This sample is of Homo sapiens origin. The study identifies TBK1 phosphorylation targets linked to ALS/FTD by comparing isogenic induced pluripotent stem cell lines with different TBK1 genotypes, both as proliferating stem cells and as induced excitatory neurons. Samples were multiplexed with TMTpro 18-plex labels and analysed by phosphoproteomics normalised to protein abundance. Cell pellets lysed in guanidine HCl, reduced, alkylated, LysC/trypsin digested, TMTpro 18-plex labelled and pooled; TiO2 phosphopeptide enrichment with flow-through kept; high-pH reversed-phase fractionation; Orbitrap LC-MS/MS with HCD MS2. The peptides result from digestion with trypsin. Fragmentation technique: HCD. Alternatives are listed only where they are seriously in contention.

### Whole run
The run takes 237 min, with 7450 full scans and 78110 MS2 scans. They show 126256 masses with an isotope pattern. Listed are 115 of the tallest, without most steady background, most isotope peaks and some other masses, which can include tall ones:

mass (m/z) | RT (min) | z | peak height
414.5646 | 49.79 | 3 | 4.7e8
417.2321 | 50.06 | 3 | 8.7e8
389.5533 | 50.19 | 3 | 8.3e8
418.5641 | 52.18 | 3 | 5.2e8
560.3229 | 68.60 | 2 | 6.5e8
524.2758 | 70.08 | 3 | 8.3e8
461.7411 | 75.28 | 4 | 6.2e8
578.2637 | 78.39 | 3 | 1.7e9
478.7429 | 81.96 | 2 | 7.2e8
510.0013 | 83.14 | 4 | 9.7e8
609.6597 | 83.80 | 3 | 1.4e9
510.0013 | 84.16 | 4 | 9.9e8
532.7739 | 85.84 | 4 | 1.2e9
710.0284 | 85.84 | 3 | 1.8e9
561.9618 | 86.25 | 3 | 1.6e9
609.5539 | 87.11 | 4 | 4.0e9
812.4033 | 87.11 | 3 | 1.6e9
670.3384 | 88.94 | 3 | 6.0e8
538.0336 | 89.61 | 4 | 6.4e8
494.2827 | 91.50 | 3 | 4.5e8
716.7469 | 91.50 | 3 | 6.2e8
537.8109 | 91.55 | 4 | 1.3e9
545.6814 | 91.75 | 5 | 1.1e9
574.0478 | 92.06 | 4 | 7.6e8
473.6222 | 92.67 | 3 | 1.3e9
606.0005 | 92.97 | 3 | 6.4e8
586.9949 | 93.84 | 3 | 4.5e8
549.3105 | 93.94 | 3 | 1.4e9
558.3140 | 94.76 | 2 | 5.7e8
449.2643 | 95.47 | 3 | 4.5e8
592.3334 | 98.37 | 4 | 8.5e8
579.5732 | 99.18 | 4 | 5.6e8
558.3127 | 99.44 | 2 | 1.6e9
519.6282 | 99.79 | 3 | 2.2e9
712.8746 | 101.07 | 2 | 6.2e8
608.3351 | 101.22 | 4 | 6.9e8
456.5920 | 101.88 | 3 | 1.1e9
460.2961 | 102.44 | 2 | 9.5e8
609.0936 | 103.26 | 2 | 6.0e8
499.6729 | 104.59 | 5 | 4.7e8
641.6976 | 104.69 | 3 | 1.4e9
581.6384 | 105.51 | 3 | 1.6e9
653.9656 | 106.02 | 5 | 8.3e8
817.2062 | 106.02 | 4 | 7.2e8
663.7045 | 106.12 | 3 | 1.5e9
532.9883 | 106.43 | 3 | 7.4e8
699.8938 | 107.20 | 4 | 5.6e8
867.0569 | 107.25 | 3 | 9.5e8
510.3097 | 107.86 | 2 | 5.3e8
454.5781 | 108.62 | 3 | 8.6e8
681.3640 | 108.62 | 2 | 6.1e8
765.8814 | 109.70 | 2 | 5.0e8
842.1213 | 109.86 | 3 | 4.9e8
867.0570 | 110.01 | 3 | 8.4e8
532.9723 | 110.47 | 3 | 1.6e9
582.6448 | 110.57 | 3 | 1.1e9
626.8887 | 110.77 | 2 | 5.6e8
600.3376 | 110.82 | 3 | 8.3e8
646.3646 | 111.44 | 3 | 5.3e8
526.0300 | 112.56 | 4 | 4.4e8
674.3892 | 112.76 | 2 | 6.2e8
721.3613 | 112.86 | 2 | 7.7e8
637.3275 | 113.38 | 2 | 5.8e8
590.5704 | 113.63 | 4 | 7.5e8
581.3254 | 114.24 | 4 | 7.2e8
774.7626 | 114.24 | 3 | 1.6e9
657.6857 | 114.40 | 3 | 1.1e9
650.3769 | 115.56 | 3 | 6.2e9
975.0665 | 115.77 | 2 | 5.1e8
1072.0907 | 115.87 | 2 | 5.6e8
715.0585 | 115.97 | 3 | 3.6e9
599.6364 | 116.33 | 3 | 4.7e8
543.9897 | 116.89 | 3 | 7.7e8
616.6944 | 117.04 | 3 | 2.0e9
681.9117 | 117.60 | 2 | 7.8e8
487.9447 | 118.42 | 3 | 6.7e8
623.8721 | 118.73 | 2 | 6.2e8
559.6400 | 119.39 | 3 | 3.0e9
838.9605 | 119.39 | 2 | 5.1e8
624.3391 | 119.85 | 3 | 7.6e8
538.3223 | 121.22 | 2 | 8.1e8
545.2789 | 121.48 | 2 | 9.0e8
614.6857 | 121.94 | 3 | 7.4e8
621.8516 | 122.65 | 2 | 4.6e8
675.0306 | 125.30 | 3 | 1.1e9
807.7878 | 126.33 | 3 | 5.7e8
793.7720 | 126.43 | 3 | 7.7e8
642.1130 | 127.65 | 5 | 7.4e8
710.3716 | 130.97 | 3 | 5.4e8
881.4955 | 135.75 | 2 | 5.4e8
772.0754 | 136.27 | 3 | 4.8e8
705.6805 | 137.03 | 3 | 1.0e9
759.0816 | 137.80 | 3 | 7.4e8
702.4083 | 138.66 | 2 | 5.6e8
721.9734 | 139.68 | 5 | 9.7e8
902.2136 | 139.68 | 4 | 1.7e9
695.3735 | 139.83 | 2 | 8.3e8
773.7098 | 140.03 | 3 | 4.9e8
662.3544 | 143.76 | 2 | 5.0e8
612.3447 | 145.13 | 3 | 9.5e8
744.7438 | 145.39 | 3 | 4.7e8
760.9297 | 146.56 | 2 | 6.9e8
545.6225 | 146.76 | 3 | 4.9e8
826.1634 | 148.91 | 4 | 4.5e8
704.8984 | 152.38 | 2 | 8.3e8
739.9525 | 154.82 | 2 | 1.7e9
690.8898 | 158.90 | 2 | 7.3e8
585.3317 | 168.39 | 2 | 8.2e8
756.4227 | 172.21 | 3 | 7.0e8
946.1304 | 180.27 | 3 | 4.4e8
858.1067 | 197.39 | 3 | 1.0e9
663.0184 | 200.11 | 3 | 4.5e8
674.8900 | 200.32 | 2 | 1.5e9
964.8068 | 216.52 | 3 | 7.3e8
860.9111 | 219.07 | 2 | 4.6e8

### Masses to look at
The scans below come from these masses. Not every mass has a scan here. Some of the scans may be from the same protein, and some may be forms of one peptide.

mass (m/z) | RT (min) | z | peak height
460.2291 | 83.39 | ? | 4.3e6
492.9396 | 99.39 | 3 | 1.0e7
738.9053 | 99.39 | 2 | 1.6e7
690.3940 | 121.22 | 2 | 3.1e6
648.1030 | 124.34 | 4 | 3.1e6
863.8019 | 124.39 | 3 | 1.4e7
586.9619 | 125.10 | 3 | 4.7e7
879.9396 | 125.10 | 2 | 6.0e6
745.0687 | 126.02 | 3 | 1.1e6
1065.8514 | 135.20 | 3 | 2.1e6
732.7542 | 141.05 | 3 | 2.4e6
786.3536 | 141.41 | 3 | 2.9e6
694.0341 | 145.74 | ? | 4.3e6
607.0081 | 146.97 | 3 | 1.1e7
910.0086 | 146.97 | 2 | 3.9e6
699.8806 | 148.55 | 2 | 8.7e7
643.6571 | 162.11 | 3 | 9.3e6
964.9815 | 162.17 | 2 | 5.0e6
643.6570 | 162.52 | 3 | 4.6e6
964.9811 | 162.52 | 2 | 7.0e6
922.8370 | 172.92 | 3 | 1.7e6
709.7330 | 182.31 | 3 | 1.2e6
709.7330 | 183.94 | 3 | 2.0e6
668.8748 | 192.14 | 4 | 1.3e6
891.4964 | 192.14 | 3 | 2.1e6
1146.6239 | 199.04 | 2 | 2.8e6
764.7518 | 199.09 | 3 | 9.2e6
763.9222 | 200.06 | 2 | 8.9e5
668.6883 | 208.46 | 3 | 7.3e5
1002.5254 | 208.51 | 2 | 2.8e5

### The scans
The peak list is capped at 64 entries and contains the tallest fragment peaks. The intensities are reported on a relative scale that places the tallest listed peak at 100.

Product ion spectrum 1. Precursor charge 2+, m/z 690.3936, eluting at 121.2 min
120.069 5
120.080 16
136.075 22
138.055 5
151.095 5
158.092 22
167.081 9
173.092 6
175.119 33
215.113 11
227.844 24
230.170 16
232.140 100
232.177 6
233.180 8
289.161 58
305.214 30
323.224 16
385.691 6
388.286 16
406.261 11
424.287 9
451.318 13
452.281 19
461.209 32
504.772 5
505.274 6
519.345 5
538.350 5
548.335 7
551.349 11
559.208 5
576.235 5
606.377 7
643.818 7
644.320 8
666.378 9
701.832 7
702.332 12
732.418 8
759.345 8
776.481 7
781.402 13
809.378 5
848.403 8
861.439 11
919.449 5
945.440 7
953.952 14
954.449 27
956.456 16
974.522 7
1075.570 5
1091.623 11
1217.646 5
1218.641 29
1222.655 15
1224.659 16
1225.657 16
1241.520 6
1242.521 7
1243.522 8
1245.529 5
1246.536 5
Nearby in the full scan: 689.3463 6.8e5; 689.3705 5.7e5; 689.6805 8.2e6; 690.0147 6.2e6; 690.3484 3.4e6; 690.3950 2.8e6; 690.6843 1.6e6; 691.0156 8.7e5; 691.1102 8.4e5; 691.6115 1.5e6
Assignment: (+304.21)-TISVATVDGGR
Estimated probability: 0.99
Alternatives: none
From: Low-density lipoprotein receptor-related protein 8 (LRP8, Q14114)
What each peak is:
* 158.09 = y1-NH3
* 175.12 = y1
* 215.11 = y2-NH3
* 232.14 = y2
* 289.16 = y3
* 305.21 = whole tag
* 406.26 = b1
* 519.35 = b2
* 606.38 = b3
* 776.48 = b5
* 861.44 = y9
* 974.52 = y10
* 1091.62 = b8

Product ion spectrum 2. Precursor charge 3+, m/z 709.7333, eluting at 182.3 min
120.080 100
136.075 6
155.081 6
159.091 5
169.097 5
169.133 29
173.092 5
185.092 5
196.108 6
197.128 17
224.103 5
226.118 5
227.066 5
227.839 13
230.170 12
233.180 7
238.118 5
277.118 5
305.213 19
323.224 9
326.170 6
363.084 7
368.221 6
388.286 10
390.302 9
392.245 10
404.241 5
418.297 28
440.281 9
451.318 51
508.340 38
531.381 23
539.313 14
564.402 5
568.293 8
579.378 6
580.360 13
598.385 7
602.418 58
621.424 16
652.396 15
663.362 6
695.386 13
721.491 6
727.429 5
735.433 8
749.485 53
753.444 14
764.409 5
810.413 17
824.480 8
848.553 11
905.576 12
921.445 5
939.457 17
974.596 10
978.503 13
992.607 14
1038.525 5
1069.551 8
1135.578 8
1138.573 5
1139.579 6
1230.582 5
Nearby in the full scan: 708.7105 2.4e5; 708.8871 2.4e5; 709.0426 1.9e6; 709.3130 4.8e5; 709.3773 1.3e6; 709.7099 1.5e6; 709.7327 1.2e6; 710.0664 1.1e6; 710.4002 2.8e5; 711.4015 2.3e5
Assignment: (+304.21)-IIAFVGSPVEDN(+0.98)EK(+304.21)
Estimated probability: 0.99
Alternatives: none
From: 26S proteasome non-ATPase regulatory subunit 4 (PSMD4, P55036)
What each peak is:
* 120.08 = F immonium
* 169.13 = internal PV-CO
* 185.09 = internal SP
* 197.13 = internal PV
* 305.21 = whole tag
* 326.17 = internal PVE
* 390.30 = a1
* 418.30 = b1
* 451.32 = y1
* 531.38 = b2
* 568.29 = y7 2+
* 580.36 = y2
* 602.42 = b3
* 695.39 = y3
* 721.49 = a4
* 749.49 = b4
* 810.41 = y4
* 848.55 = b5
* 905.58 = b6
* 921.45 = y5-H2O
* 939.46 = y5
* 974.60 = b7-H2O
* 992.61 = b7
* 1038.53 = y6
* 1135.58 = y7

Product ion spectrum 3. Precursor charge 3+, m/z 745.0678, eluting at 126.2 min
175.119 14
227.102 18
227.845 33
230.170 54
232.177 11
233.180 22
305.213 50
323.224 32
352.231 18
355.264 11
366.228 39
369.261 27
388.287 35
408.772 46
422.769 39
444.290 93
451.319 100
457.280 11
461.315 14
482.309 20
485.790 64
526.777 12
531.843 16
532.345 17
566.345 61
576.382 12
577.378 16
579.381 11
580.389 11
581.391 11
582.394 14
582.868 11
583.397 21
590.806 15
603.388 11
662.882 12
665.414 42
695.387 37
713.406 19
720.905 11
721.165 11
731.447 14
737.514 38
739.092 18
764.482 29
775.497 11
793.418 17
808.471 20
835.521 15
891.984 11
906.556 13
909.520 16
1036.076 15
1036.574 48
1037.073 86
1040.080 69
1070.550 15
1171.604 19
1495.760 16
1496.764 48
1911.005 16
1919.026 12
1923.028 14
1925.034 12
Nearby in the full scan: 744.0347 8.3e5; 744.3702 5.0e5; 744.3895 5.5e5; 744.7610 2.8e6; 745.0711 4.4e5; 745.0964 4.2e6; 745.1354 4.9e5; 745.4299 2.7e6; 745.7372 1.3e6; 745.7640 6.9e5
Assignment: (+304.21)-RAAQLC(+47.98)GAGM(+15.99)AAVVDK(+304.21)
Estimated probability: 0.90
Alternatives: none
From: Hexokinase-1 (HK1, P19367)
What each peak is:
* 305.21 = whole tag
* 366.23 = b4 2+
* 422.77 = b5 2+
* 451.32 = y1
* 461.32 = b1
* 526.78 = b7 2+
* 566.35 = y2
* 590.81 = b9 2+
* 603.39 = b3
* 665.41 = y3
* 731.45 = b4
* 764.48 = y4
* 835.52 = y5
* 906.56 = y6
* 1036.57 = y7-NH3

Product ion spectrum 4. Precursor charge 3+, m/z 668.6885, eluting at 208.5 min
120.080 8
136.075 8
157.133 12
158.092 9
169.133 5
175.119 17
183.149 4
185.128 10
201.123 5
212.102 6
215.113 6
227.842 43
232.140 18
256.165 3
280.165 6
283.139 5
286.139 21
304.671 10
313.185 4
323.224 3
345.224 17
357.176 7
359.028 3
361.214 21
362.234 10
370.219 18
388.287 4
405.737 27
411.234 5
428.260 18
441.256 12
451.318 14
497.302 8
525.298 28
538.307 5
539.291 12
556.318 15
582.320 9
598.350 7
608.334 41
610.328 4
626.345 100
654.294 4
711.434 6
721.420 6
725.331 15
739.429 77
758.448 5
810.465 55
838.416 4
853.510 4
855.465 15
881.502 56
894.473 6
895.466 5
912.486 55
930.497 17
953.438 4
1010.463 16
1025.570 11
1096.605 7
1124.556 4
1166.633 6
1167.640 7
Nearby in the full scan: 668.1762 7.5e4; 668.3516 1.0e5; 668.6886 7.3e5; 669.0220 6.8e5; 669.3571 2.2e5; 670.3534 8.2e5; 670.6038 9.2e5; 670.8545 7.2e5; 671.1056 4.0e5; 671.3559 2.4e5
Assignment: (+304.21)-GYTLAALGDLAQT(+79.97)LGR
Estimated probability: 0.99
Alternatives: none
From: Zinc finger HIT domain-containing protein 2 (ZNHIT2, Q9UHR6)
What each peak is:
* 136.08 = Y immonium
* 157.13 = internal LA-CO
* 158.09 = y1-NH3
* 175.12 = y1
* 185.13 = internal LA
* 215.11 = y2-NH3
* 232.14 = y2
* 256.17 = internal LAA
* 286.14 = internal LGD
* 313.19 = internal LAQ
* 345.22 = y3
* 357.18 = internal ALGD
* 362.23 = b1
* 428.26 = y4-H3PO4
* 497.30 = a2
* 525.30 = b2
* 556.32 = y5-H3PO4
* 598.35 = a3
* 608.33 = b3-H2O
* 626.35 = b3
* 654.29 = y5
* 711.43 = a4
* 721.42 = b4-H2O
* 725.33 = y6
* 739.43 = b4
* 810.47 = b5
* 838.42 = y7
* 853.51 = a6
* 855.47 = y8-H3PO4
* 881.50 = b6
* 912.49 = y9-H3PO4
* 953.44 = y8
* 1010.46 = y9
* 1025.57 = y10-H3PO4
* 1096.61 = y11-H3PO4
* 1166.63 = b9
* 1167.64 = y12-H3PO4

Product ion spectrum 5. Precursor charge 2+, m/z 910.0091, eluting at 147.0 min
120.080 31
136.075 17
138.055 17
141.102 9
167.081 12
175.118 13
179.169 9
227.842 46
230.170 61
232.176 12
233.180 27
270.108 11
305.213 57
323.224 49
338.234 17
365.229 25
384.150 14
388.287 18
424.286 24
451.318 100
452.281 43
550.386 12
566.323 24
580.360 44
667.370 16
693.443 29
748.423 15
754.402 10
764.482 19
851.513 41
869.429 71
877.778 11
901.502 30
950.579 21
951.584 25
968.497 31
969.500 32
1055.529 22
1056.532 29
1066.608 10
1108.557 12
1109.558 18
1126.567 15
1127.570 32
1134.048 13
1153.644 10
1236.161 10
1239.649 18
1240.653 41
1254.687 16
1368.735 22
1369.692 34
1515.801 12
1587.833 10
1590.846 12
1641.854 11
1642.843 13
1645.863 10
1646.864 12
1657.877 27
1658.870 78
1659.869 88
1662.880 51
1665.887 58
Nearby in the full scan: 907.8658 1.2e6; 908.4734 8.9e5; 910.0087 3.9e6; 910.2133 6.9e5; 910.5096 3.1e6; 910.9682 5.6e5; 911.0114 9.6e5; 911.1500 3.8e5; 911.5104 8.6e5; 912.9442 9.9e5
Assignment: (+304.21)-FNTSDVSAIEK(+304.21)
Estimated probability: 0.99
Alternatives: none
From: Hexokinase-1 (HK1, P19367)
What each peak is:
* 120.08 = F immonium
* 305.21 = whole tag
* 424.29 = a1
* 451.32 = y1
* 452.28 = b1
* 566.32 = b2
* 580.36 = y2
* 667.37 = b3
* 693.44 = y3
* 754.40 = b4
* 764.48 = y4
* 851.51 = y5
* 869.43 = b5
* 950.58 = y6
* 951.58 = y6 M+1
* 968.50 = b6
* 969.50 = b6 M+1
* 1055.53 = b7
* 1108.56 = b8-H2O
* 1126.57 = b8
* 1239.65 = b9

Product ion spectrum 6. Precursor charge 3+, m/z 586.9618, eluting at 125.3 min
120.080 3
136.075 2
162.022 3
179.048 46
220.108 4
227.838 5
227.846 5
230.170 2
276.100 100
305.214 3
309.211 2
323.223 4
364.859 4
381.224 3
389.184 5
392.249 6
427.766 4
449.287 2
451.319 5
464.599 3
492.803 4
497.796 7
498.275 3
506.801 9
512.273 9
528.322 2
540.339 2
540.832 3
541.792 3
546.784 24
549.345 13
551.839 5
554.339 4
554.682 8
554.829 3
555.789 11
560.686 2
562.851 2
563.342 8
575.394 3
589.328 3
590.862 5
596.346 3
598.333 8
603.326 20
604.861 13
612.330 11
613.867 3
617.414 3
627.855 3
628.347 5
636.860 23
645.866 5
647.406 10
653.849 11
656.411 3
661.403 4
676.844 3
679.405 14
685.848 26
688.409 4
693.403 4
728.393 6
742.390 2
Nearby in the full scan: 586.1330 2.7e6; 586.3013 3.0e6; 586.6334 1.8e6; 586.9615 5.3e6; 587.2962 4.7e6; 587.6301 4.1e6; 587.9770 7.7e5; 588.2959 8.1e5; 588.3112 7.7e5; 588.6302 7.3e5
Assignment: (+304.21)-RRPS(+79.97)AASLM(+15.99)LPC(+57.02)
Estimated probability: 0.99
Alternatives: none
From: Isoform 2 of 6-phosphofructo-2-kinase/fructose-2,6-bisphosphatase 2 (PFKFB2, O60825-2)
What each peak is:
* 179.05 = y1
* 276.10 = y2
* 305.21 = whole tag
* 309.21 = b2 2+
* 389.18 = y3
* 392.25 = b4-H3PO4 2+
* 427.77 = b5-H3PO4 2+
* 506.80 = b7-H3PO4 2+
* 512.27 = b6 2+
* 546.78 = b7-H2O 2+
* 555.79 = b7 2+
* 563.34 = b8-H3PO4 2+
* 603.33 = b8-H2O 2+
* 612.33 = b8 2+
* 617.41 = b2
* 636.86 = b9-H3PO4 2+
* 676.84 = b9-H2O 2+
* 685.85 = b9 2+
* 693.40 = b10-H3PO4 2+
* 742.39 = b10 2+

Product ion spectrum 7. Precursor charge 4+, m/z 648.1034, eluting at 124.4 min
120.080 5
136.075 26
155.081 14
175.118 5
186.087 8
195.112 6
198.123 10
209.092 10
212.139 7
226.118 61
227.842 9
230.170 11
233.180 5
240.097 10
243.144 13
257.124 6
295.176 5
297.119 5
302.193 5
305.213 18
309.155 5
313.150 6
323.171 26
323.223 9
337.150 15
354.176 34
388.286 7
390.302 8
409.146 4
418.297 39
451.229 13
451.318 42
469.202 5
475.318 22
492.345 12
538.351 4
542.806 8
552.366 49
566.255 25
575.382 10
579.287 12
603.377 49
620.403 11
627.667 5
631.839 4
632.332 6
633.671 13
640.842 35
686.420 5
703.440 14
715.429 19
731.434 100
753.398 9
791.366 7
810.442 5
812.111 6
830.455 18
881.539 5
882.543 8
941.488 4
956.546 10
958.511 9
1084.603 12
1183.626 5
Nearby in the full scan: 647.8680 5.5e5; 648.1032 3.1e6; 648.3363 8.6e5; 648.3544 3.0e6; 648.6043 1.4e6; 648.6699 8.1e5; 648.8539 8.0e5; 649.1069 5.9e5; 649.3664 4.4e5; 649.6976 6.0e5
Assignment: (+304.21)-IGQQPQQPGAPPQQDYTK(+304.21)
Estimated probability: 0.99
Alternatives: none
From: Far upstream element-binding protein 2 (KHSRP, Q92945)
What each peak is:
* 136.08 = Y immonium
* 155.08 = internal PG
* 186.09 = internal GQ
* 195.11 = internal PP
* 198.12 = internal QP-CO
* 226.12 = internal QP
* 257.12 = internal QQ
* 305.21 = whole tag
* 323.17 = internal PPQ
* 354.18 = internal QQP
* 390.30 = a1
* 418.30 = b1
* 451.23 = internal PQQP
* 451.32 = y1
* 469.20 = internal PQQD
* 475.32 = b2
* 552.37 = y2
* 566.26 = internal PPQQD
* 575.38 = a3
* 579.29 = internal PQQPGA
* 603.38 = b3
* 631.84 = y8-H2O 2+
* 632.33 = y8-NH3 2+
* 640.84 = y8 2+
* 703.44 = a4
* 715.43 = y3
* 731.43 = b4
* 753.40 = y11 2+
* 830.46 = y4
* 941.49 = y5-NH3
* 956.55 = b6
* 958.51 = y5
* 1084.60 = b7
* 1183.63 = y7

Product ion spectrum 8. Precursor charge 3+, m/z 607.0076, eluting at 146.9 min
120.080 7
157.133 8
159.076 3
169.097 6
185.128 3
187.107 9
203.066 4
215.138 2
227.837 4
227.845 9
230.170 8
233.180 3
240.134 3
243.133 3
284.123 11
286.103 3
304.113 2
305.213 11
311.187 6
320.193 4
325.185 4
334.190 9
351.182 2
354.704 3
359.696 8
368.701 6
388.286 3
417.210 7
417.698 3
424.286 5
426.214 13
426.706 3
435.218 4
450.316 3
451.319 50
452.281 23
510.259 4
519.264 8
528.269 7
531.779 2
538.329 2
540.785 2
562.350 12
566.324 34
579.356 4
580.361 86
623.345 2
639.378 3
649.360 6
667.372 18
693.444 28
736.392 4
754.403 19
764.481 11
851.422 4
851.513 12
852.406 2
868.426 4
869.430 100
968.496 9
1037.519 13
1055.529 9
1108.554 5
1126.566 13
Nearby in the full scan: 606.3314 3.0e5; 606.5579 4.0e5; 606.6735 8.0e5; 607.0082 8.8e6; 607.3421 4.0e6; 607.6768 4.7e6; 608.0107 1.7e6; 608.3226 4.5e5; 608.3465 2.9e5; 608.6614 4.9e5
The same neutral mass as scan 5, in a different charge state and at about the same time. Recurring here: scan 5's b6, b7, b8, y1, y2, y3, y4 and y5.
Assignment: (+304.21)-FNTSDVSAIEK(+304.21)
Estimated probability: 0.99
Alternatives: none
From: Hexokinase-1 (HK1, P19367)
What each peak is:
* 120.08 = F immonium
* 157.13 = internal AI-CO
* 159.08 = internal SA
* 169.10 = internal VS-H2O
* 185.13 = internal AI
* 187.11 = internal VS
* 203.07 = internal SD
* 215.14 = internal IE-CO
* 243.13 = internal IE
* 286.10 = internal TSD-H2O
* 304.11 = internal TSD
* 305.21 = whole tag
* 424.29 = a1
* 451.32 = y1
* 452.28 = b1
* 538.33 = a2
* 562.35 = y2-H2O
* 566.32 = b2
* 580.36 = y2
* 639.38 = a3
* 649.36 = b3-H2O
* 667.37 = b3
* 693.44 = y3
* 736.39 = b4-H2O
* 754.40 = b4
* 764.48 = y4
* 851.42 = b5-H2O
* 851.51 = y5
* 852.41 = b5-NH3
* 869.43 = b5
* 968.50 = b6
* 1037.52 = b7-H2O
* 1055.53 = b7
* 1108.55 = b8-H2O
* 1126.57 = b8

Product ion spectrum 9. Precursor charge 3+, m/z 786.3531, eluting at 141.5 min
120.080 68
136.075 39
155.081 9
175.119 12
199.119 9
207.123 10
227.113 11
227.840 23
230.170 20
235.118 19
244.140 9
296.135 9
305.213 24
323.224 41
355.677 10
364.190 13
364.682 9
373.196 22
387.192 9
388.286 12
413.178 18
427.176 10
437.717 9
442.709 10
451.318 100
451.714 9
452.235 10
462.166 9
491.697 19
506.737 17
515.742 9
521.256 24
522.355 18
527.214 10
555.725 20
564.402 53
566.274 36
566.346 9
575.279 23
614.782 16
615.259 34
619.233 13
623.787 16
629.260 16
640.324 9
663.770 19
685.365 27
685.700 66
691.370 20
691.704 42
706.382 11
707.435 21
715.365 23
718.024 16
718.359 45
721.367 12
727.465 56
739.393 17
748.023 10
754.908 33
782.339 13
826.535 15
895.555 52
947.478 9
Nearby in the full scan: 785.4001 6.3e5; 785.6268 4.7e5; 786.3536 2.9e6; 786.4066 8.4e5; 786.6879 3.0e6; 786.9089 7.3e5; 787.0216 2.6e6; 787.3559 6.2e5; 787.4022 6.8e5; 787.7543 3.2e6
Assignment: unknown

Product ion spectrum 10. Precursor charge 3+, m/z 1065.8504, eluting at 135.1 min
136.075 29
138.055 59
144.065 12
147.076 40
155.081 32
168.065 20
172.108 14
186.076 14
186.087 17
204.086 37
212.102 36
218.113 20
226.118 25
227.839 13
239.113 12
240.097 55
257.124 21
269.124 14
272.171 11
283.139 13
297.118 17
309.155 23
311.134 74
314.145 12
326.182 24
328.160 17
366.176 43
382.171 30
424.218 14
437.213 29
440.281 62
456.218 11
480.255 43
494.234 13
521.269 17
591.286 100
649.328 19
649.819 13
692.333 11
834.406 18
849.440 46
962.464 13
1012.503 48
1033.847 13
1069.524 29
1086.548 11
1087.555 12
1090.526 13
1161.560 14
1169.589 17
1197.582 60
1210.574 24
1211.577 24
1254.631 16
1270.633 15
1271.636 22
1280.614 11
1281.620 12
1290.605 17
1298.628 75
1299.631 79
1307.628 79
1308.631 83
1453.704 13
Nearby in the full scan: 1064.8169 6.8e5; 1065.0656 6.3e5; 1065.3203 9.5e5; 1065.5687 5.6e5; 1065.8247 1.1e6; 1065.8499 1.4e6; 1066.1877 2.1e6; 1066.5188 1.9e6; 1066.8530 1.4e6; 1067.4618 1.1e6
Assignment: (+304.21)-Q(-17.03)QAAYYGQTPGPGGPQPPPTQQGQQQAQ
Estimated probability: 0.20
Alternatives: (+304.21)-QQ(-17.03)AAYYGQTPGPGGPQPPPTQQGQQQAQ [0.20]
These differ only in where the modification sits.
From: Far upstream element-binding protein 2 (KHSRP, Q92945), if the peptide is right
What each peak is (top candidate):
* 136.08 = Y immonium
* 147.08 = y1
* 212.10 = internal GPG
* 218.11 = y2
* 269.12 = internal GPGG
* 283.14 = internal GPQ
* 309.16 = internal PGPG
* 314.15 = internal QQG
* 328.16 = y3-H2O
* 366.18 = internal PGPGG
* 424.22 = internal PPTQ
* 437.21 = internal PGGPQ
* 456.22 = y4-H2O
* 521.27 = internal PPPTQ
* 649.33 = internal PPPTQQ
* 849.44 = b5
* 1012.50 = b6
* 1069.52 = b7
* 1169.59 = a8
* 1197.58 = b8
* 1210.57 = y11
* 1211.58 = y11 M+1
* 1270.63 = a9
* 1271.64 = a9 M+1
* 1280.61 = b9-H2O
* 1281.62 = b9-H2O M+1
* 1290.61 = y12-NH3
* 1298.63 = b9
* 1299.63 = b9 M+1
* 1307.63 = y12
* 1308.63 = y12 M+1

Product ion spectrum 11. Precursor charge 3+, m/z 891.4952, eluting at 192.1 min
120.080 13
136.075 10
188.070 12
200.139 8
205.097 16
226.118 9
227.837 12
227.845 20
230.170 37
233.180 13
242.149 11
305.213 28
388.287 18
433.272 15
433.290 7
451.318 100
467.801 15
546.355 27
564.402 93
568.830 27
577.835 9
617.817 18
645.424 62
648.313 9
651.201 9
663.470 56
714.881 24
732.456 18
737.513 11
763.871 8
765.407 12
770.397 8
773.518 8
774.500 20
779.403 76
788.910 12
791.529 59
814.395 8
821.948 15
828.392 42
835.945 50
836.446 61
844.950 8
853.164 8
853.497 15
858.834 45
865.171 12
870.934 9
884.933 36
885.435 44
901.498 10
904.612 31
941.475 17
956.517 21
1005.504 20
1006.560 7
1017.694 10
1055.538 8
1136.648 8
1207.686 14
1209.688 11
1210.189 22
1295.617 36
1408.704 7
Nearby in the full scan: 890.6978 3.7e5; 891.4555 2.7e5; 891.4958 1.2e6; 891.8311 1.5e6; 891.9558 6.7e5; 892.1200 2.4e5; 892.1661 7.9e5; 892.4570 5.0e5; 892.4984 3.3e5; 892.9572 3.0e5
Assignment: (+304.21)-K(+304.21)QS(+79.97)SDYEELIQVLK(+304.21)
Estimated probability: 0.95
Alternatives: none
From: CDK5 regulatory subunit-associated protein 2 (CDK5RAP2, Q96SN8)
What each peak is:
* 136.08 = Y immonium
* 242.15 = internal IQ
* 305.21 = whole tag
* 433.29 = b2 2+
* 451.32 = y1
* 467.80 = b3-H3PO4 2+
* 564.40 = y2
* 568.83 = b5-H3PO4 2+
* 617.82 = b5 2+
* 663.47 = y3
* 714.88 = b7-H3PO4 2+
* 737.51 = b1
* 763.87 = b7 2+
* 773.52 = y4-H2O
* 774.50 = y4-NH3
* 779.40 = b8-H3PO4 2+
* 791.53 = y4
* 828.39 = b8 2+
* 835.95 = b9-H3PO4 2+
* 836.45 = b9-H3PO4 2+ M+1
* 858.83 = precursor-H3PO4 3+
* 884.93 = b9 2+
* 885.44 = b9 2+ M+1
* 904.61 = y5
* 941.48 = b10 2+
* 956.52 = b11-H3PO4 2+
* 1005.50 = b11 2+
* 1017.69 = y6
* 1136.65 = b5-H3PO4

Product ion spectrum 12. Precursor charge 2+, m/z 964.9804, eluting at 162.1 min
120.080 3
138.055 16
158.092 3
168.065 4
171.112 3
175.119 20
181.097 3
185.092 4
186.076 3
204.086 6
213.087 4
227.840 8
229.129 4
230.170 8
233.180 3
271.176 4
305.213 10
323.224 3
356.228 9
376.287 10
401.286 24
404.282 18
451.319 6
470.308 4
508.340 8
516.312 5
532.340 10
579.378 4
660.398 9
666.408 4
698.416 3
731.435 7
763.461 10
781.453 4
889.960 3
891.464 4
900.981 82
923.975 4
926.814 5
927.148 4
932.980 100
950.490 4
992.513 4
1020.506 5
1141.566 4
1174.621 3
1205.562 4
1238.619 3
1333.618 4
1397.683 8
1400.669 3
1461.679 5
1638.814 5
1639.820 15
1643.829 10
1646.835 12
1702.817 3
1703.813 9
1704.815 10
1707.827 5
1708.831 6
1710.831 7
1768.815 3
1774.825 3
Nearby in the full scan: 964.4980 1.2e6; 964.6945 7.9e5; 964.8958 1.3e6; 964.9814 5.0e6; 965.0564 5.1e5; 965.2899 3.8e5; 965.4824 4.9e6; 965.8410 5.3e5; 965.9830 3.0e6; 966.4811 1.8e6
Assignment: (+304.21)-VQQAC(+57.02)EM(+15.99)VM(+15.99)DILR
Estimated probability: 0.99
Alternatives: none
From: Far upstream element-binding protein 2 (KHSRP, Q92945)
What each peak is:
* 158.09 = y1-NH3
* 175.12 = y1
* 271.18 = y2-NH3
* 305.21 = whole tag
* 376.29 = a1
* 401.29 = y3
* 404.28 = b1
* 516.31 = y4
* 532.34 = b2
* 660.40 = b3
* 698.42 = y6-CH4SO
* 731.44 = b4
* 891.46 = b5
* 932.98 = precursor-CH4SO 2+
* 992.51 = a6
* 1020.51 = b6
* 1205.56 = y10-CH4SO
* 1333.62 = y11-CH4SO
* 1461.68 = y12-CH4SO

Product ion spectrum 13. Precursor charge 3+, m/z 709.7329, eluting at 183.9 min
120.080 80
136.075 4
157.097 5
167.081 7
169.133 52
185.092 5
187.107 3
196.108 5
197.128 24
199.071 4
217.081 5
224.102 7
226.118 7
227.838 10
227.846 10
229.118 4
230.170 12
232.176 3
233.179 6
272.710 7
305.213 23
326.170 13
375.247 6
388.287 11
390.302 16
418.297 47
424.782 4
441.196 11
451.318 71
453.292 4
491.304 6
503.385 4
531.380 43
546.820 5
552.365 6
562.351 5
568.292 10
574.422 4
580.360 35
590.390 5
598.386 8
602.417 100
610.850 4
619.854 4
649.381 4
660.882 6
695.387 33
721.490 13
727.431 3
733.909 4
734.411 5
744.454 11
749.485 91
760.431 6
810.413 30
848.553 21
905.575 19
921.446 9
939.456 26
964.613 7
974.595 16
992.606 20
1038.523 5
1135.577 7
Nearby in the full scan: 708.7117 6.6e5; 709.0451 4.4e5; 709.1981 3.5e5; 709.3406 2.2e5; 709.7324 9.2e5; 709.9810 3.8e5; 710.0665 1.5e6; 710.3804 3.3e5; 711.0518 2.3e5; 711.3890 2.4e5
The same precursor as scan 2, but 2 min later. Shared peaks include that scan's y1, y2, y3, y4, y5, y6, y7 and y7 2+.
Assignment: (+304.21)-IIAFVGSPVEDN(+0.98)EK(+304.21)
Estimated probability: 0.99
Alternatives: none
From: 26S proteasome non-ATPase regulatory subunit 4 (PSMD4, P55036)
What each peak is:
* 120.08 = F immonium
* 157.10 = internal VG
* 167.08 = internal SP-H2O
* 169.13 = internal PV-CO
* 185.09 = internal SP
* 197.13 = internal PV
* 229.12 = internal VE
* 305.21 = whole tag
* 326.17 = internal PVE
* 390.30 = a1
* 418.30 = b1
* 441.20 = internal PVED
* 451.32 = y1
* 503.39 = a2
* 531.38 = b2
* 562.35 = y2-H2O
* 568.29 = y7 2+
* 574.42 = a3
* 580.36 = y2
* 602.42 = b3
* 695.39 = y3
* 721.49 = a4
* 749.49 = b4
* 810.41 = y4
* 848.55 = b5
* 905.58 = b6
* 921.45 = y5-H2O
* 939.46 = y5
* 964.61 = a7
* 974.60 = b7-H2O
* 992.61 = b7
* 1038.52 = y6
* 1135.58 = y7

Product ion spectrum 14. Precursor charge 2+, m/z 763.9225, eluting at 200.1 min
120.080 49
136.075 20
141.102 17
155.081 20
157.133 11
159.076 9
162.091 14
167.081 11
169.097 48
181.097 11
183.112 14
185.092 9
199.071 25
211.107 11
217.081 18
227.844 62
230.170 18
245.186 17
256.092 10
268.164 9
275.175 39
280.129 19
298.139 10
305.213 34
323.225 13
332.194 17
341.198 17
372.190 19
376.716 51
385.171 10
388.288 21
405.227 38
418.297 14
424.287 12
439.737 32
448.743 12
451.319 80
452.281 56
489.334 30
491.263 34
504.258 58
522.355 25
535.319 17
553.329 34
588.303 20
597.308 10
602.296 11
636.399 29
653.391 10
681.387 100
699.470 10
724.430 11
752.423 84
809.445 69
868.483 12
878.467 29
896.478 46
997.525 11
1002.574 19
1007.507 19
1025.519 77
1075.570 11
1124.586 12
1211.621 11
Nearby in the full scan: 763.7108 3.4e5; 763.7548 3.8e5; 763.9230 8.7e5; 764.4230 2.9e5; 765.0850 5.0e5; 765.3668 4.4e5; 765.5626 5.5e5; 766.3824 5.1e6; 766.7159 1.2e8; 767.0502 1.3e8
Assignment: (+304.21)-FTQAGSEVSALL
Estimated probability: 0.99
Alternatives: none
From: ATP synthase F(1) complex subunit beta, mitochondrial (ATP5F1B, P06576)
What each peak is:
* 120.08 = F immonium
* 245.19 = y2
* 305.21 = whole tag
* 424.29 = a1
* 452.28 = b1
* 535.32 = b2-H2O
* 553.33 = b2
* 653.39 = a3
* 681.39 = b3
* 724.43 = a4
* 752.42 = b4
* 809.45 = b5
* 868.48 = a6
* 878.47 = b6-H2O
* 896.48 = b6
* 997.53 = a7
* 1007.51 = b7-H2O
* 1025.52 = b7
* 1124.59 = b8
* 1211.62 = b9

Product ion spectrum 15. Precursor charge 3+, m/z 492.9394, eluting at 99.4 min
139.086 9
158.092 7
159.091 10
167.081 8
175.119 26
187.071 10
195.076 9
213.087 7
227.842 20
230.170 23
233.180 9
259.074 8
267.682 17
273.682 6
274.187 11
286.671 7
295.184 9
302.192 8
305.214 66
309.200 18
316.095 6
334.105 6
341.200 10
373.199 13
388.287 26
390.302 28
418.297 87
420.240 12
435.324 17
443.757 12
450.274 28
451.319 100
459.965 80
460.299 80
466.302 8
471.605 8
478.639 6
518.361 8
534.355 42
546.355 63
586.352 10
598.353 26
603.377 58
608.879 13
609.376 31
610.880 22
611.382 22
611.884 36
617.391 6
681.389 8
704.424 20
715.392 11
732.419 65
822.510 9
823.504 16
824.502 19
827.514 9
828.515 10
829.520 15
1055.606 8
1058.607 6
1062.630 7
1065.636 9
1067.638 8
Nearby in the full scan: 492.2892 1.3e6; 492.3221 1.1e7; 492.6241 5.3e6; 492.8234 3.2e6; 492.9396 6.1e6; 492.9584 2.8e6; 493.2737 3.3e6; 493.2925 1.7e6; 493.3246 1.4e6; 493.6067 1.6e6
Assignment: (+304.21)-LQGEM(+15.99)M(+15.99)K(+304.21)
Estimated probability: 0.99
Alternatives: none
From: Vesicle-associated membrane protein-associated protein A (VAPA, Q9P0L0)
What each peak is:
* 305.21 = whole tag
* 316.10 = internal GEM(+15.99)-H2O
* 334.11 = internal GEM(+15.99)
* 341.20 = y3-CH4SO 2+
* 373.20 = y3 2+
* 390.30 = a1
* 418.30 = b1
* 451.32 = y1
* 471.61 = precursor-CH4SO 3+
* 518.36 = a2
* 534.36 = y2-CH4SO
* 546.36 = b2
* 586.35 = b3-NH3
* 598.35 = y2
* 603.38 = b3
* 681.39 = y3-CH4SO
* 704.42 = a4
* 715.39 = b4-NH3
* 732.42 = b4

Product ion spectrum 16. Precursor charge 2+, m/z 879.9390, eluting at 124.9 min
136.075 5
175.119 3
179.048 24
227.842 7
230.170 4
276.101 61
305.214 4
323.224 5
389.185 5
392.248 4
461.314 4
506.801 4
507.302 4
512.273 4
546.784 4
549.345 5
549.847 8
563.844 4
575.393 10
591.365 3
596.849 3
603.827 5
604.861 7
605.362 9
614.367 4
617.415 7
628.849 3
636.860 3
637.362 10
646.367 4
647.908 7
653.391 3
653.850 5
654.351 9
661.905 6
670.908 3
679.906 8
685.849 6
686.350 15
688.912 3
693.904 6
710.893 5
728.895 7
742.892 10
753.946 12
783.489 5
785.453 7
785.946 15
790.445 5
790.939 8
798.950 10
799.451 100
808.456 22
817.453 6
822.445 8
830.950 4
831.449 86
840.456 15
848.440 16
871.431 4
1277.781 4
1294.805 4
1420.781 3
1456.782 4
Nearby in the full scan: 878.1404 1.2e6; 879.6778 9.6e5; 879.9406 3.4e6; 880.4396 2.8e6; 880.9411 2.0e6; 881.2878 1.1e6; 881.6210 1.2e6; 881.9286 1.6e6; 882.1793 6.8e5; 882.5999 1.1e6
Same neutral mass as scan 6, at another charge and at about the same time. The peaks in common include scan 6's b2, b6 2+, b9 2+, y1, y2 and y3.
Assignment: (+304.21)-RRPS(+79.97)AASLM(+15.99)LPC(+57.02)
Estimated probability: 0.98
Alternatives: none
From: Isoform 2 of 6-phosphofructo-2-kinase/fructose-2,6-bisphosphatase 2 (PFKFB2, O60825-2)
What each peak is:
* 179.05 = y1
* 276.10 = y2
* 305.21 = whole tag
* 389.19 = y3
* 461.31 = b1
* 506.80 = b7-H3PO4 2+
* 507.30 = b7-H3PO4 2+ M+1
* 512.27 = b6 2+
* 546.78 = b7-H2O 2+
* 617.42 = b2
* 636.86 = b9-H3PO4 2+
* 685.85 = b9 2+
* 783.49 = b4-H3PO4
* 830.95 = precursor-H3PO4 2+
* 871.43 = precursor-NH3 2+

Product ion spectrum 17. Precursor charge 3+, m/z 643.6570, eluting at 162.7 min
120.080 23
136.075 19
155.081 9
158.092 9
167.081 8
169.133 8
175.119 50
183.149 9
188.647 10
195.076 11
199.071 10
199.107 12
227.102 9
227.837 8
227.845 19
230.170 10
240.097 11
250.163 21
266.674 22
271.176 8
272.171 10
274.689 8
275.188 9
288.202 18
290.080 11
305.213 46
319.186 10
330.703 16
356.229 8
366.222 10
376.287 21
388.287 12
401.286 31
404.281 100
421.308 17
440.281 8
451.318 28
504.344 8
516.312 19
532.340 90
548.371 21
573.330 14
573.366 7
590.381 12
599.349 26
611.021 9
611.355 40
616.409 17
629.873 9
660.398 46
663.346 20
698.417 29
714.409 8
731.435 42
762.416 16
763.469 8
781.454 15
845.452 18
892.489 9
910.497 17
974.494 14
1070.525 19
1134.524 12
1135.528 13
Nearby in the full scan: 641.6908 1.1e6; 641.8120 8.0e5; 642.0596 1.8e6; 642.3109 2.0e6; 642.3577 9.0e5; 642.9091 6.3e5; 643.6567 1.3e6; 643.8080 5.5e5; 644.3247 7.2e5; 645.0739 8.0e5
Same neutral mass as scan 12, at another charge. Shared peaks include that scan's b1, b2, b3, b4, y1, y3 and y4.
Assignment: (+304.21)-VQQAC(+57.02)EM(+15.99)VM(+15.99)DILR
Estimated probability: 0.99
Alternatives: none
From: Far upstream element-binding protein 2 (KHSRP, Q92945)
What each peak is:
* 158.09 = y1-NH3
* 175.12 = y1
* 271.18 = y2-NH3
* 288.20 = y2
* 290.08 = internal C(+57.02)E
* 305.21 = whole tag
* 376.29 = a1
* 401.29 = y3
* 404.28 = b1
* 504.34 = a2
* 516.31 = y4
* 532.34 = b2
* 599.35 = y5-CH4SO
* 660.40 = b3
* 663.35 = y5
* 698.42 = y6-CH4SO
* 714.41 = b4-NH3
* 731.44 = b4
* 762.42 = y6
* 845.45 = y7-CH4SO
* 974.49 = y8-CH4SO
* 1134.52 = y9-CH4SO
* 1135.53 = y9-CH4SO M+1

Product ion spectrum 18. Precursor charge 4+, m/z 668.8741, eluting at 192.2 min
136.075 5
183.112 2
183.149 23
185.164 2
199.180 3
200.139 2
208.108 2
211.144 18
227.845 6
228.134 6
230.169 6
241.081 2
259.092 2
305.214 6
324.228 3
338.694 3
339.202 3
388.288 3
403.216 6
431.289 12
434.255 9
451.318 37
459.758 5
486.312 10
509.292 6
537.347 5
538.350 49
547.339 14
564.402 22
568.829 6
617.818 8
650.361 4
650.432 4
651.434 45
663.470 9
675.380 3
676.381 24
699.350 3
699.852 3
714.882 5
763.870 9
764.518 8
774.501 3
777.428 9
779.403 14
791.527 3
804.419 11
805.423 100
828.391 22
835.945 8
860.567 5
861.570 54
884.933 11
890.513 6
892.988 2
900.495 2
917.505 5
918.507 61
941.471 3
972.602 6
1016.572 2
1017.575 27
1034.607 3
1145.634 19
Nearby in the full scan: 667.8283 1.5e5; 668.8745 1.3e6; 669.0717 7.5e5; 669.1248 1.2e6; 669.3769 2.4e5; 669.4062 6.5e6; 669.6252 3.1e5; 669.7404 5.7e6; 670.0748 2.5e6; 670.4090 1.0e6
Same neutral mass as scan 11, at another charge and at about the same time. Recurring here: scan 11's b7 2+, b8 2+, b9 2+, b10 2+, y1, y2, y3 and y4.
Assignment: (+304.21)-K(+304.21)QS(+79.97)SDYEELIQVLK(+304.21)
Estimated probability: 0.50
Alternatives: (+304.21)-K(+304.21)QSS(+79.97)DYEELIQVLK(+304.21) [0.50]
These differ only in where the modification sits.
From: CDK5 regulatory subunit-associated protein 2 (CDK5RAP2, Q96SN8)
What each peak is (top candidate):
* 136.08 = Y immonium
* 305.21 = whole tag
* 451.32 = y1
* 564.40 = y2
* 568.83 = b5-H3PO4 2+
* 617.82 = b5 2+
* 650.36 = b6-H3PO4 2+
* 663.47 = y3
* 699.35 = b6 2+
* 699.85 = b6 2+ M+1
* 714.88 = b7-H3PO4 2+
* 763.87 = b7 2+
* 774.50 = y4-NH3
* 779.40 = b8-H3PO4 2+
* 791.53 = y4
* 828.39 = b8 2+
* 835.95 = b9-H3PO4 2+
* 884.93 = b9 2+
* 941.47 = b10 2+

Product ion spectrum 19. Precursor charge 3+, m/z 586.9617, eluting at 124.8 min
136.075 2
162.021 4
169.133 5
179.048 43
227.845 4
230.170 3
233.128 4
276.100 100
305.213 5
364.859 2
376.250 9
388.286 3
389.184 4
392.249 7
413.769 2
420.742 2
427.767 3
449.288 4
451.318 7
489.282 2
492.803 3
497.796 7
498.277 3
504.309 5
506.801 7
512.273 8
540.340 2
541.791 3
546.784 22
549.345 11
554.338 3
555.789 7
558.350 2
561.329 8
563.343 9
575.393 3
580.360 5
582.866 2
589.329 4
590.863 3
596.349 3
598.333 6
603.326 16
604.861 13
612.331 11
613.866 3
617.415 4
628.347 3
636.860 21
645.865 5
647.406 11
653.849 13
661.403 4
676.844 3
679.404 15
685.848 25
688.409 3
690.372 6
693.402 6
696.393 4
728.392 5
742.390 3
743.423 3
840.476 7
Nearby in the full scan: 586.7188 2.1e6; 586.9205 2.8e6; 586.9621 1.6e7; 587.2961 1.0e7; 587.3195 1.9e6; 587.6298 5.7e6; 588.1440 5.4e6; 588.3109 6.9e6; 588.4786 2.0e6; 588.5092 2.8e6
The same neutral mass as scan 16, at another charge and at about the same time. The peaks in common include that scan's b2, b6 2+, b9 2+, y1, y2 and y3.
Assignment: (+304.21)-RRPS(+79.97)AASLM(+15.99)LPC(+57.02)
Estimated probability: 0.99
Alternatives: none
From: Isoform 2 of 6-phosphofructo-2-kinase/fructose-2,6-bisphosphatase 2 (PFKFB2, O60825-2)
What each peak is:
* 179.05 = y1
* 276.10 = y2
* 305.21 = whole tag
* 389.18 = y3
* 392.25 = b4-H3PO4 2+
* 427.77 = b5-H3PO4 2+
* 506.80 = b7-H3PO4 2+
* 512.27 = b6 2+
* 546.78 = b7-H2O 2+
* 555.79 = b7 2+
* 563.34 = b8-H3PO4 2+
* 603.33 = b8-H2O 2+
* 612.33 = b8 2+
* 617.42 = b2
* 636.86 = b9-H3PO4 2+
* 676.84 = b9-H2O 2+
* 685.85 = b9 2+
* 693.40 = b10-H3PO4 2+
* 742.39 = b10 2+

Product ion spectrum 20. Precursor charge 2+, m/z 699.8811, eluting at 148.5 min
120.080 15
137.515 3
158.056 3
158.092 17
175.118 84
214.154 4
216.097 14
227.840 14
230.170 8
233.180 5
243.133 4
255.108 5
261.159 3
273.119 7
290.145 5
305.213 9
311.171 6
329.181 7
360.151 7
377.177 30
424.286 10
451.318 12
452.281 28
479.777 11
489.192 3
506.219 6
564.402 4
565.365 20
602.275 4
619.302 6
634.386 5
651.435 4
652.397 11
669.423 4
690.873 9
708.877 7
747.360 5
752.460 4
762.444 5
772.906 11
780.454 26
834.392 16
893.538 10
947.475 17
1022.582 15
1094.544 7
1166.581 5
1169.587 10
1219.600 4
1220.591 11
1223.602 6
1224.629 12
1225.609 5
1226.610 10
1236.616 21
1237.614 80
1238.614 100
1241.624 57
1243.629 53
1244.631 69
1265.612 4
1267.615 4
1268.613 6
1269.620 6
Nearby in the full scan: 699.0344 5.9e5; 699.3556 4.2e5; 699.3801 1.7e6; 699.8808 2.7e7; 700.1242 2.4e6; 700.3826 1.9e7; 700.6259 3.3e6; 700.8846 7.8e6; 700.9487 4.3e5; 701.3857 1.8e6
Assignment: (+304.21)-FLSQIESDR
Estimated probability: 0.99
Alternatives: none
From: Hexokinase-1 (HK1, P19367) (or a close relative)
What each peak is:
* 120.08 = F immonium
* 158.09 = y1-NH3
* 175.12 = y1
* 273.12 = y2-NH3
* 290.15 = y2
* 305.21 = whole tag
* 311.17 = internal LSQ-H2O
* 329.18 = internal LSQ
* 360.15 = y3-NH3
* 377.18 = y3
* 424.29 = a1
* 452.28 = b1
* 489.19 = y4-NH3
* 506.22 = y4
* 565.37 = b2
* 602.28 = y5-NH3
* 619.30 = y5
* 634.39 = b3-H2O
* 652.40 = b3
* 690.87 = precursor-H2O 2+
* 747.36 = y6
* 752.46 = a4
* 762.44 = b4-H2O
* 780.45 = b4
* 834.39 = y7
* 893.54 = b5
* 947.48 = y8
* 1022.58 = b6
* 1224.63 = b8

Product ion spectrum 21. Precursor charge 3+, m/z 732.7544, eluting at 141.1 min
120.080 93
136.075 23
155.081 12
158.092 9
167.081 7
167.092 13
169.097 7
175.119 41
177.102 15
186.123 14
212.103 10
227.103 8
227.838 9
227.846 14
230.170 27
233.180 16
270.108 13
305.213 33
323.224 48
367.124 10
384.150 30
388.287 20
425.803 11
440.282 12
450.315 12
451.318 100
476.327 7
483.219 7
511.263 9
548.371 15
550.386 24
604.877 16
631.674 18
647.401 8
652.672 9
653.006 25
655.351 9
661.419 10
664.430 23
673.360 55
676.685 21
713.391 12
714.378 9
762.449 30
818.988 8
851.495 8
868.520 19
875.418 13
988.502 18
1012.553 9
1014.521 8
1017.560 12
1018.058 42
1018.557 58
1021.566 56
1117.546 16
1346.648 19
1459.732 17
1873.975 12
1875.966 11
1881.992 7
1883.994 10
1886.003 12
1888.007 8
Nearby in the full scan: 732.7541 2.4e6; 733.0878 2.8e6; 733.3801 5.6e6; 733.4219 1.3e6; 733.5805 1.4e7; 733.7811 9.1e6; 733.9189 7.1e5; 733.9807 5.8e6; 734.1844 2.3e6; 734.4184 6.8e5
Assignment: (+304.21)-K(+304.21)ITQELSDLQQER
Estimated probability: 0.99
Alternatives: none
From: CDK5 regulatory subunit-associated protein 2 (CDK5RAP2, Q96SN8)
What each peak is:
* 158.09 = y1-NH3
* 175.12 = y1
* 305.21 = whole tag
* 425.80 = b2 2+
* 476.33 = b3 2+
* 604.88 = b5 2+
* 655.35 = y5-H2O
* 661.42 = b6 2+
* 673.36 = y5
* 762.45 = b8 2+
* 818.99 = b9 2+
* 875.42 = y7
* 988.50 = y8
* 1117.55 = y9
* 1346.65 = y11
* 1459.73 = y12

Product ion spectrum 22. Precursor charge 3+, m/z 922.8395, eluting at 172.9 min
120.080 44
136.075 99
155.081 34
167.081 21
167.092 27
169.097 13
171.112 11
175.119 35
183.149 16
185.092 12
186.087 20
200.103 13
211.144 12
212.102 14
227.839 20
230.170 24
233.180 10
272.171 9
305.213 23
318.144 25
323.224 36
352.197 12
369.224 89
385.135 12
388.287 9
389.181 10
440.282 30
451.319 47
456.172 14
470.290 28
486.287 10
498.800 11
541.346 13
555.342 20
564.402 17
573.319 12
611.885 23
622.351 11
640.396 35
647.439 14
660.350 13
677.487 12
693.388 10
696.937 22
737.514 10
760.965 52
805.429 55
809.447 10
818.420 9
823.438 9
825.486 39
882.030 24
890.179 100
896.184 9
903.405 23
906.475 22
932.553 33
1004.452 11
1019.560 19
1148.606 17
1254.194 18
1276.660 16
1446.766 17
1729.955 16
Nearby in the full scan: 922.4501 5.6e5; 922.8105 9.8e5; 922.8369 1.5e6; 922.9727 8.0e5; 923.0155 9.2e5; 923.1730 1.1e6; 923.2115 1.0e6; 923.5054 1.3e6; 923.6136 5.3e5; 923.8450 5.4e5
Assignment: (+304.21)-SK(+304.21)DGILGLQELTPAAQS(+79.97)PPR
Estimated probability: 0.98
Alternatives: none
From: Zinc finger protein 469 (ZNF469, Q96JG9)
What each peak is:
* 169.10 = internal PA
* 171.11 = internal GI
* 175.12 = y1
* 200.10 = internal AQ
* 272.17 = y2
* 305.21 = whole tag
* 352.20 = y3-NH3
* 369.22 = y3
* 470.29 = b3 2+
* 498.80 = b4 2+
* 555.34 = b5 2+
* 611.89 = b6 2+
* 640.40 = b7 2+
* 696.94 = b8 2+
* 760.97 = b9 2+
* 805.43 = y8-H3PO4
* 825.49 = b10 2+
* 882.03 = b11 2+
* 890.18 = precursor-H3PO4 3+
* 903.41 = y8
* 906.48 = y9-H3PO4
* 932.55 = b12 2+
* 1004.45 = y9
* 1019.56 = y10-H3PO4
* 1148.61 = y11-H3PO4
* 1276.66 = y12-H3PO4
* 1446.77 = y14-H3PO4
* 1729.96 = y17-H3PO4

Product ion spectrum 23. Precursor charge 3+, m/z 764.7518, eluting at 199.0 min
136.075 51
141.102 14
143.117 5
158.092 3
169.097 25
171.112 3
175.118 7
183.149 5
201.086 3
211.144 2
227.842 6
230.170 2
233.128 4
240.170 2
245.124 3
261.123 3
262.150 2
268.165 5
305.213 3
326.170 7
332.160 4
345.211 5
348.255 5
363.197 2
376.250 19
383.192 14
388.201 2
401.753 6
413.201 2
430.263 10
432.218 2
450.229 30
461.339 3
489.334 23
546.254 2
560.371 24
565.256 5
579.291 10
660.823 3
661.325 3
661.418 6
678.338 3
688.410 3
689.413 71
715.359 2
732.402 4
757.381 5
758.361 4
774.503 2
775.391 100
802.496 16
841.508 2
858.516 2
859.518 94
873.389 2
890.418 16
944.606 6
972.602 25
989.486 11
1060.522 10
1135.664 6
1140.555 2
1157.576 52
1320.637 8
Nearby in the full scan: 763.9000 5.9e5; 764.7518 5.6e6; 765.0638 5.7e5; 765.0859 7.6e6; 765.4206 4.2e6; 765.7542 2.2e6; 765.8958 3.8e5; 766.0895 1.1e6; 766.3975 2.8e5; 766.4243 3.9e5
Assignment: (+304.21)-AIAELGIYPAVDPLDSTSR
Estimated probability: 0.99
Alternatives: none
From: ATP synthase F(1) complex subunit beta, mitochondrial (ATP5F1B, P06576)
What each peak is:
* 136.08 = Y immonium
* 141.10 = internal PA-CO
* 143.12 = internal LG-CO
* 158.09 = y1-NH3
* 169.10 = internal PA
* 171.11 = internal LG
* 175.12 = y1
* 183.15 = internal PL-CO
* 201.09 = internal AE
* 211.14 = internal PL
* 233.13 = internal YP-CO
* 245.12 = y2-NH3
* 261.12 = internal YP
* 262.15 = y2
* 268.17 = internal PAV
* 305.21 = whole tag
* 326.17 = internal DPL
* 332.16 = internal YPA
* 348.26 = a1
* 363.20 = y3
* 376.25 = b1
* 383.19 = internal PAVD
* 388.20 = y7 2+
* 413.20 = internal PLDS
* 432.22 = y4-H2O
* 450.23 = y4
* 461.34 = a2
* 489.33 = b2
* 560.37 = b3
* 565.26 = y5
* 579.29 = y11 2+
* 660.82 = y12 2+
* 661.33 = y12 2+ M+1
* 661.42 = a4
* 678.34 = y6
* 689.41 = b4
* 757.38 = y7-H2O
* 758.36 = y7-NH3
* 774.50 = a5
* 775.39 = y7
* 802.50 = b5
* 841.51 = b6-H2O
* 859.52 = b6
* 873.39 = y8-NH3
* 890.42 = y8
* 944.61 = a7
* 972.60 = b7
* 989.49 = y9
* 1060.52 = y10
* 1135.66 = b8
* 1140.56 = y11-NH3
* 1157.58 = y11
* 1320.64 = y12

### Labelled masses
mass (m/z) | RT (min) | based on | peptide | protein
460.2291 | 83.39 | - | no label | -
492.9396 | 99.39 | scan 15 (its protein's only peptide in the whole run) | (+304.21)-LQGEM(+15.99)M(+15.99)K(+304.21) | VAPA (rests on one peptide)
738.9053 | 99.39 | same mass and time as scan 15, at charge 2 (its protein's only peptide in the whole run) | (+304.21)-LQGEM(+15.99)M(+15.99)K(+304.21) | VAPA (rests on one peptide)
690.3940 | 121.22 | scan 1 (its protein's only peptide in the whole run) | (+304.21)-TISVATVDGGR | LRP8 (rests on one peptide)
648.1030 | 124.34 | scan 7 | (+304.21)-IGQQPQQPGAPPQQDYTK(+304.21) | KHSRP
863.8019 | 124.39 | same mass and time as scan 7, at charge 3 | (+304.21)-IGQQPQQPGAPPQQDYTK(+304.21) | KHSRP
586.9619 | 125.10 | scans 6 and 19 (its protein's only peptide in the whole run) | (+304.21)-RRPS(+79.97)AASLM(+15.99)LPC(+57.02) | PFKFB2 (rests on one peptide)
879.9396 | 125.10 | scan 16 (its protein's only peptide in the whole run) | (+304.21)-RRPS(+79.97)AASLM(+15.99)LPC(+57.02) | PFKFB2 (rests on one peptide)
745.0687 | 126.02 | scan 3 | (+304.21)-RAAQLC(+47.98)GAGM(+15.99)AAVVDK(+304.21) | HK1
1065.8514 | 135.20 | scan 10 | (+304.21)-Q(-17.03)QAAYYGQTPGPGGPQPPPTQQGQQQAQ (only a guess) | KHSRP, if the peptide is right
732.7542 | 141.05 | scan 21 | (+304.21)-K(+304.21)ITQELSDLQQER | CDK5RAP2
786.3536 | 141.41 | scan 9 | no label | -
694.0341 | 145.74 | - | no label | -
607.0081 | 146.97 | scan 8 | (+304.21)-FNTSDVSAIEK(+304.21) | HK1
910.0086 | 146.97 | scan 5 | (+304.21)-FNTSDVSAIEK(+304.21) | HK1
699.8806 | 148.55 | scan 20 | (+304.21)-FLSQIESDR | HK1 (or a close relative)
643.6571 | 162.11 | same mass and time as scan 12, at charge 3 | (+304.21)-VQQAC(+57.02)EM(+15.99)VM(+15.99)DILR | KHSRP
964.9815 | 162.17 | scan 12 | (+304.21)-VQQAC(+57.02)EM(+15.99)VM(+15.99)DILR | KHSRP
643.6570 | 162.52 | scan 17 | (+304.21)-VQQAC(+57.02)EM(+15.99)VM(+15.99)DILR | KHSRP
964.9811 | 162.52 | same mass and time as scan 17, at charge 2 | (+304.21)-VQQAC(+57.02)EM(+15.99)VM(+15.99)DILR | KHSRP
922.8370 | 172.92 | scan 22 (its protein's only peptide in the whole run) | (+304.21)-SK(+304.21)DGILGLQELTPAAQS(+79.97)PPR | ZNF469 (rests on one peptide)
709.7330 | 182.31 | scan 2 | (+304.21)-IIAFVGSPVEDN(+0.98)EK(+304.21) | PSMD4
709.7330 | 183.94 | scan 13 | (+304.21)-IIAFVGSPVEDN(+0.98)EK(+304.21) | PSMD4
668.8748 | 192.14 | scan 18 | (+304.21)-K(+304.21)QS(+79.97)SDYEELIQVLK(+304.21) (site uncertain) | CDK5RAP2
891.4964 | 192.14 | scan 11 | (+304.21)-K(+304.21)QS(+79.97)SDYEELIQVLK(+304.21) | CDK5RAP2
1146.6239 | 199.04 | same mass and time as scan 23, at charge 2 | (+304.21)-AIAELGIYPAVDPLDSTSR | ATP5F1B
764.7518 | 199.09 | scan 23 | (+304.21)-AIAELGIYPAVDPLDSTSR | ATP5F1B
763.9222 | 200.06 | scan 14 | (+304.21)-FTQAGSEVSALL | ATP5F1B
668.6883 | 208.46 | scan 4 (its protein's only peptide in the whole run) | (+304.21)-GYTLAALGDLAQT(+79.97)LGR | ZNHIT2 (rests on one peptide)
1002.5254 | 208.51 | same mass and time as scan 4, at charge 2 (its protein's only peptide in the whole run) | (+304.21)-GYTLAALGDLAQT(+79.97)LGR | ZNHIT2 (rests on one peptide)

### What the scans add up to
- Scans 3, 5, 8 and 20: 3 peptides of Hexokinase-1 (HK1, P19367). These scans cover residues 334-344, 786-794 and 829-844 of its 917 residues. 1 of the peptides could also come from a close relative.
- Scans 7, 12 and 17: 2 peptides of Far upstream element-binding protein 2 (KHSRP, Q92945). These scans cover residues 292-304 and 629-646 of its 711 residues. Scan 10 may belong here too.
- Scans 11, 18 and 21: 2 peptides of CDK5 regulatory subunit-associated protein 2 (CDK5RAP2, Q96SN8). These scans cover residues 403-415 and 545-558 of its 1893 residues.
- Scans 14 and 23: 2 peptides of ATP synthase F(1) complex subunit beta, mitochondrial (ATP5F1B, P06576). These scans cover residues 311-322 and 388-406 of its 529 residues.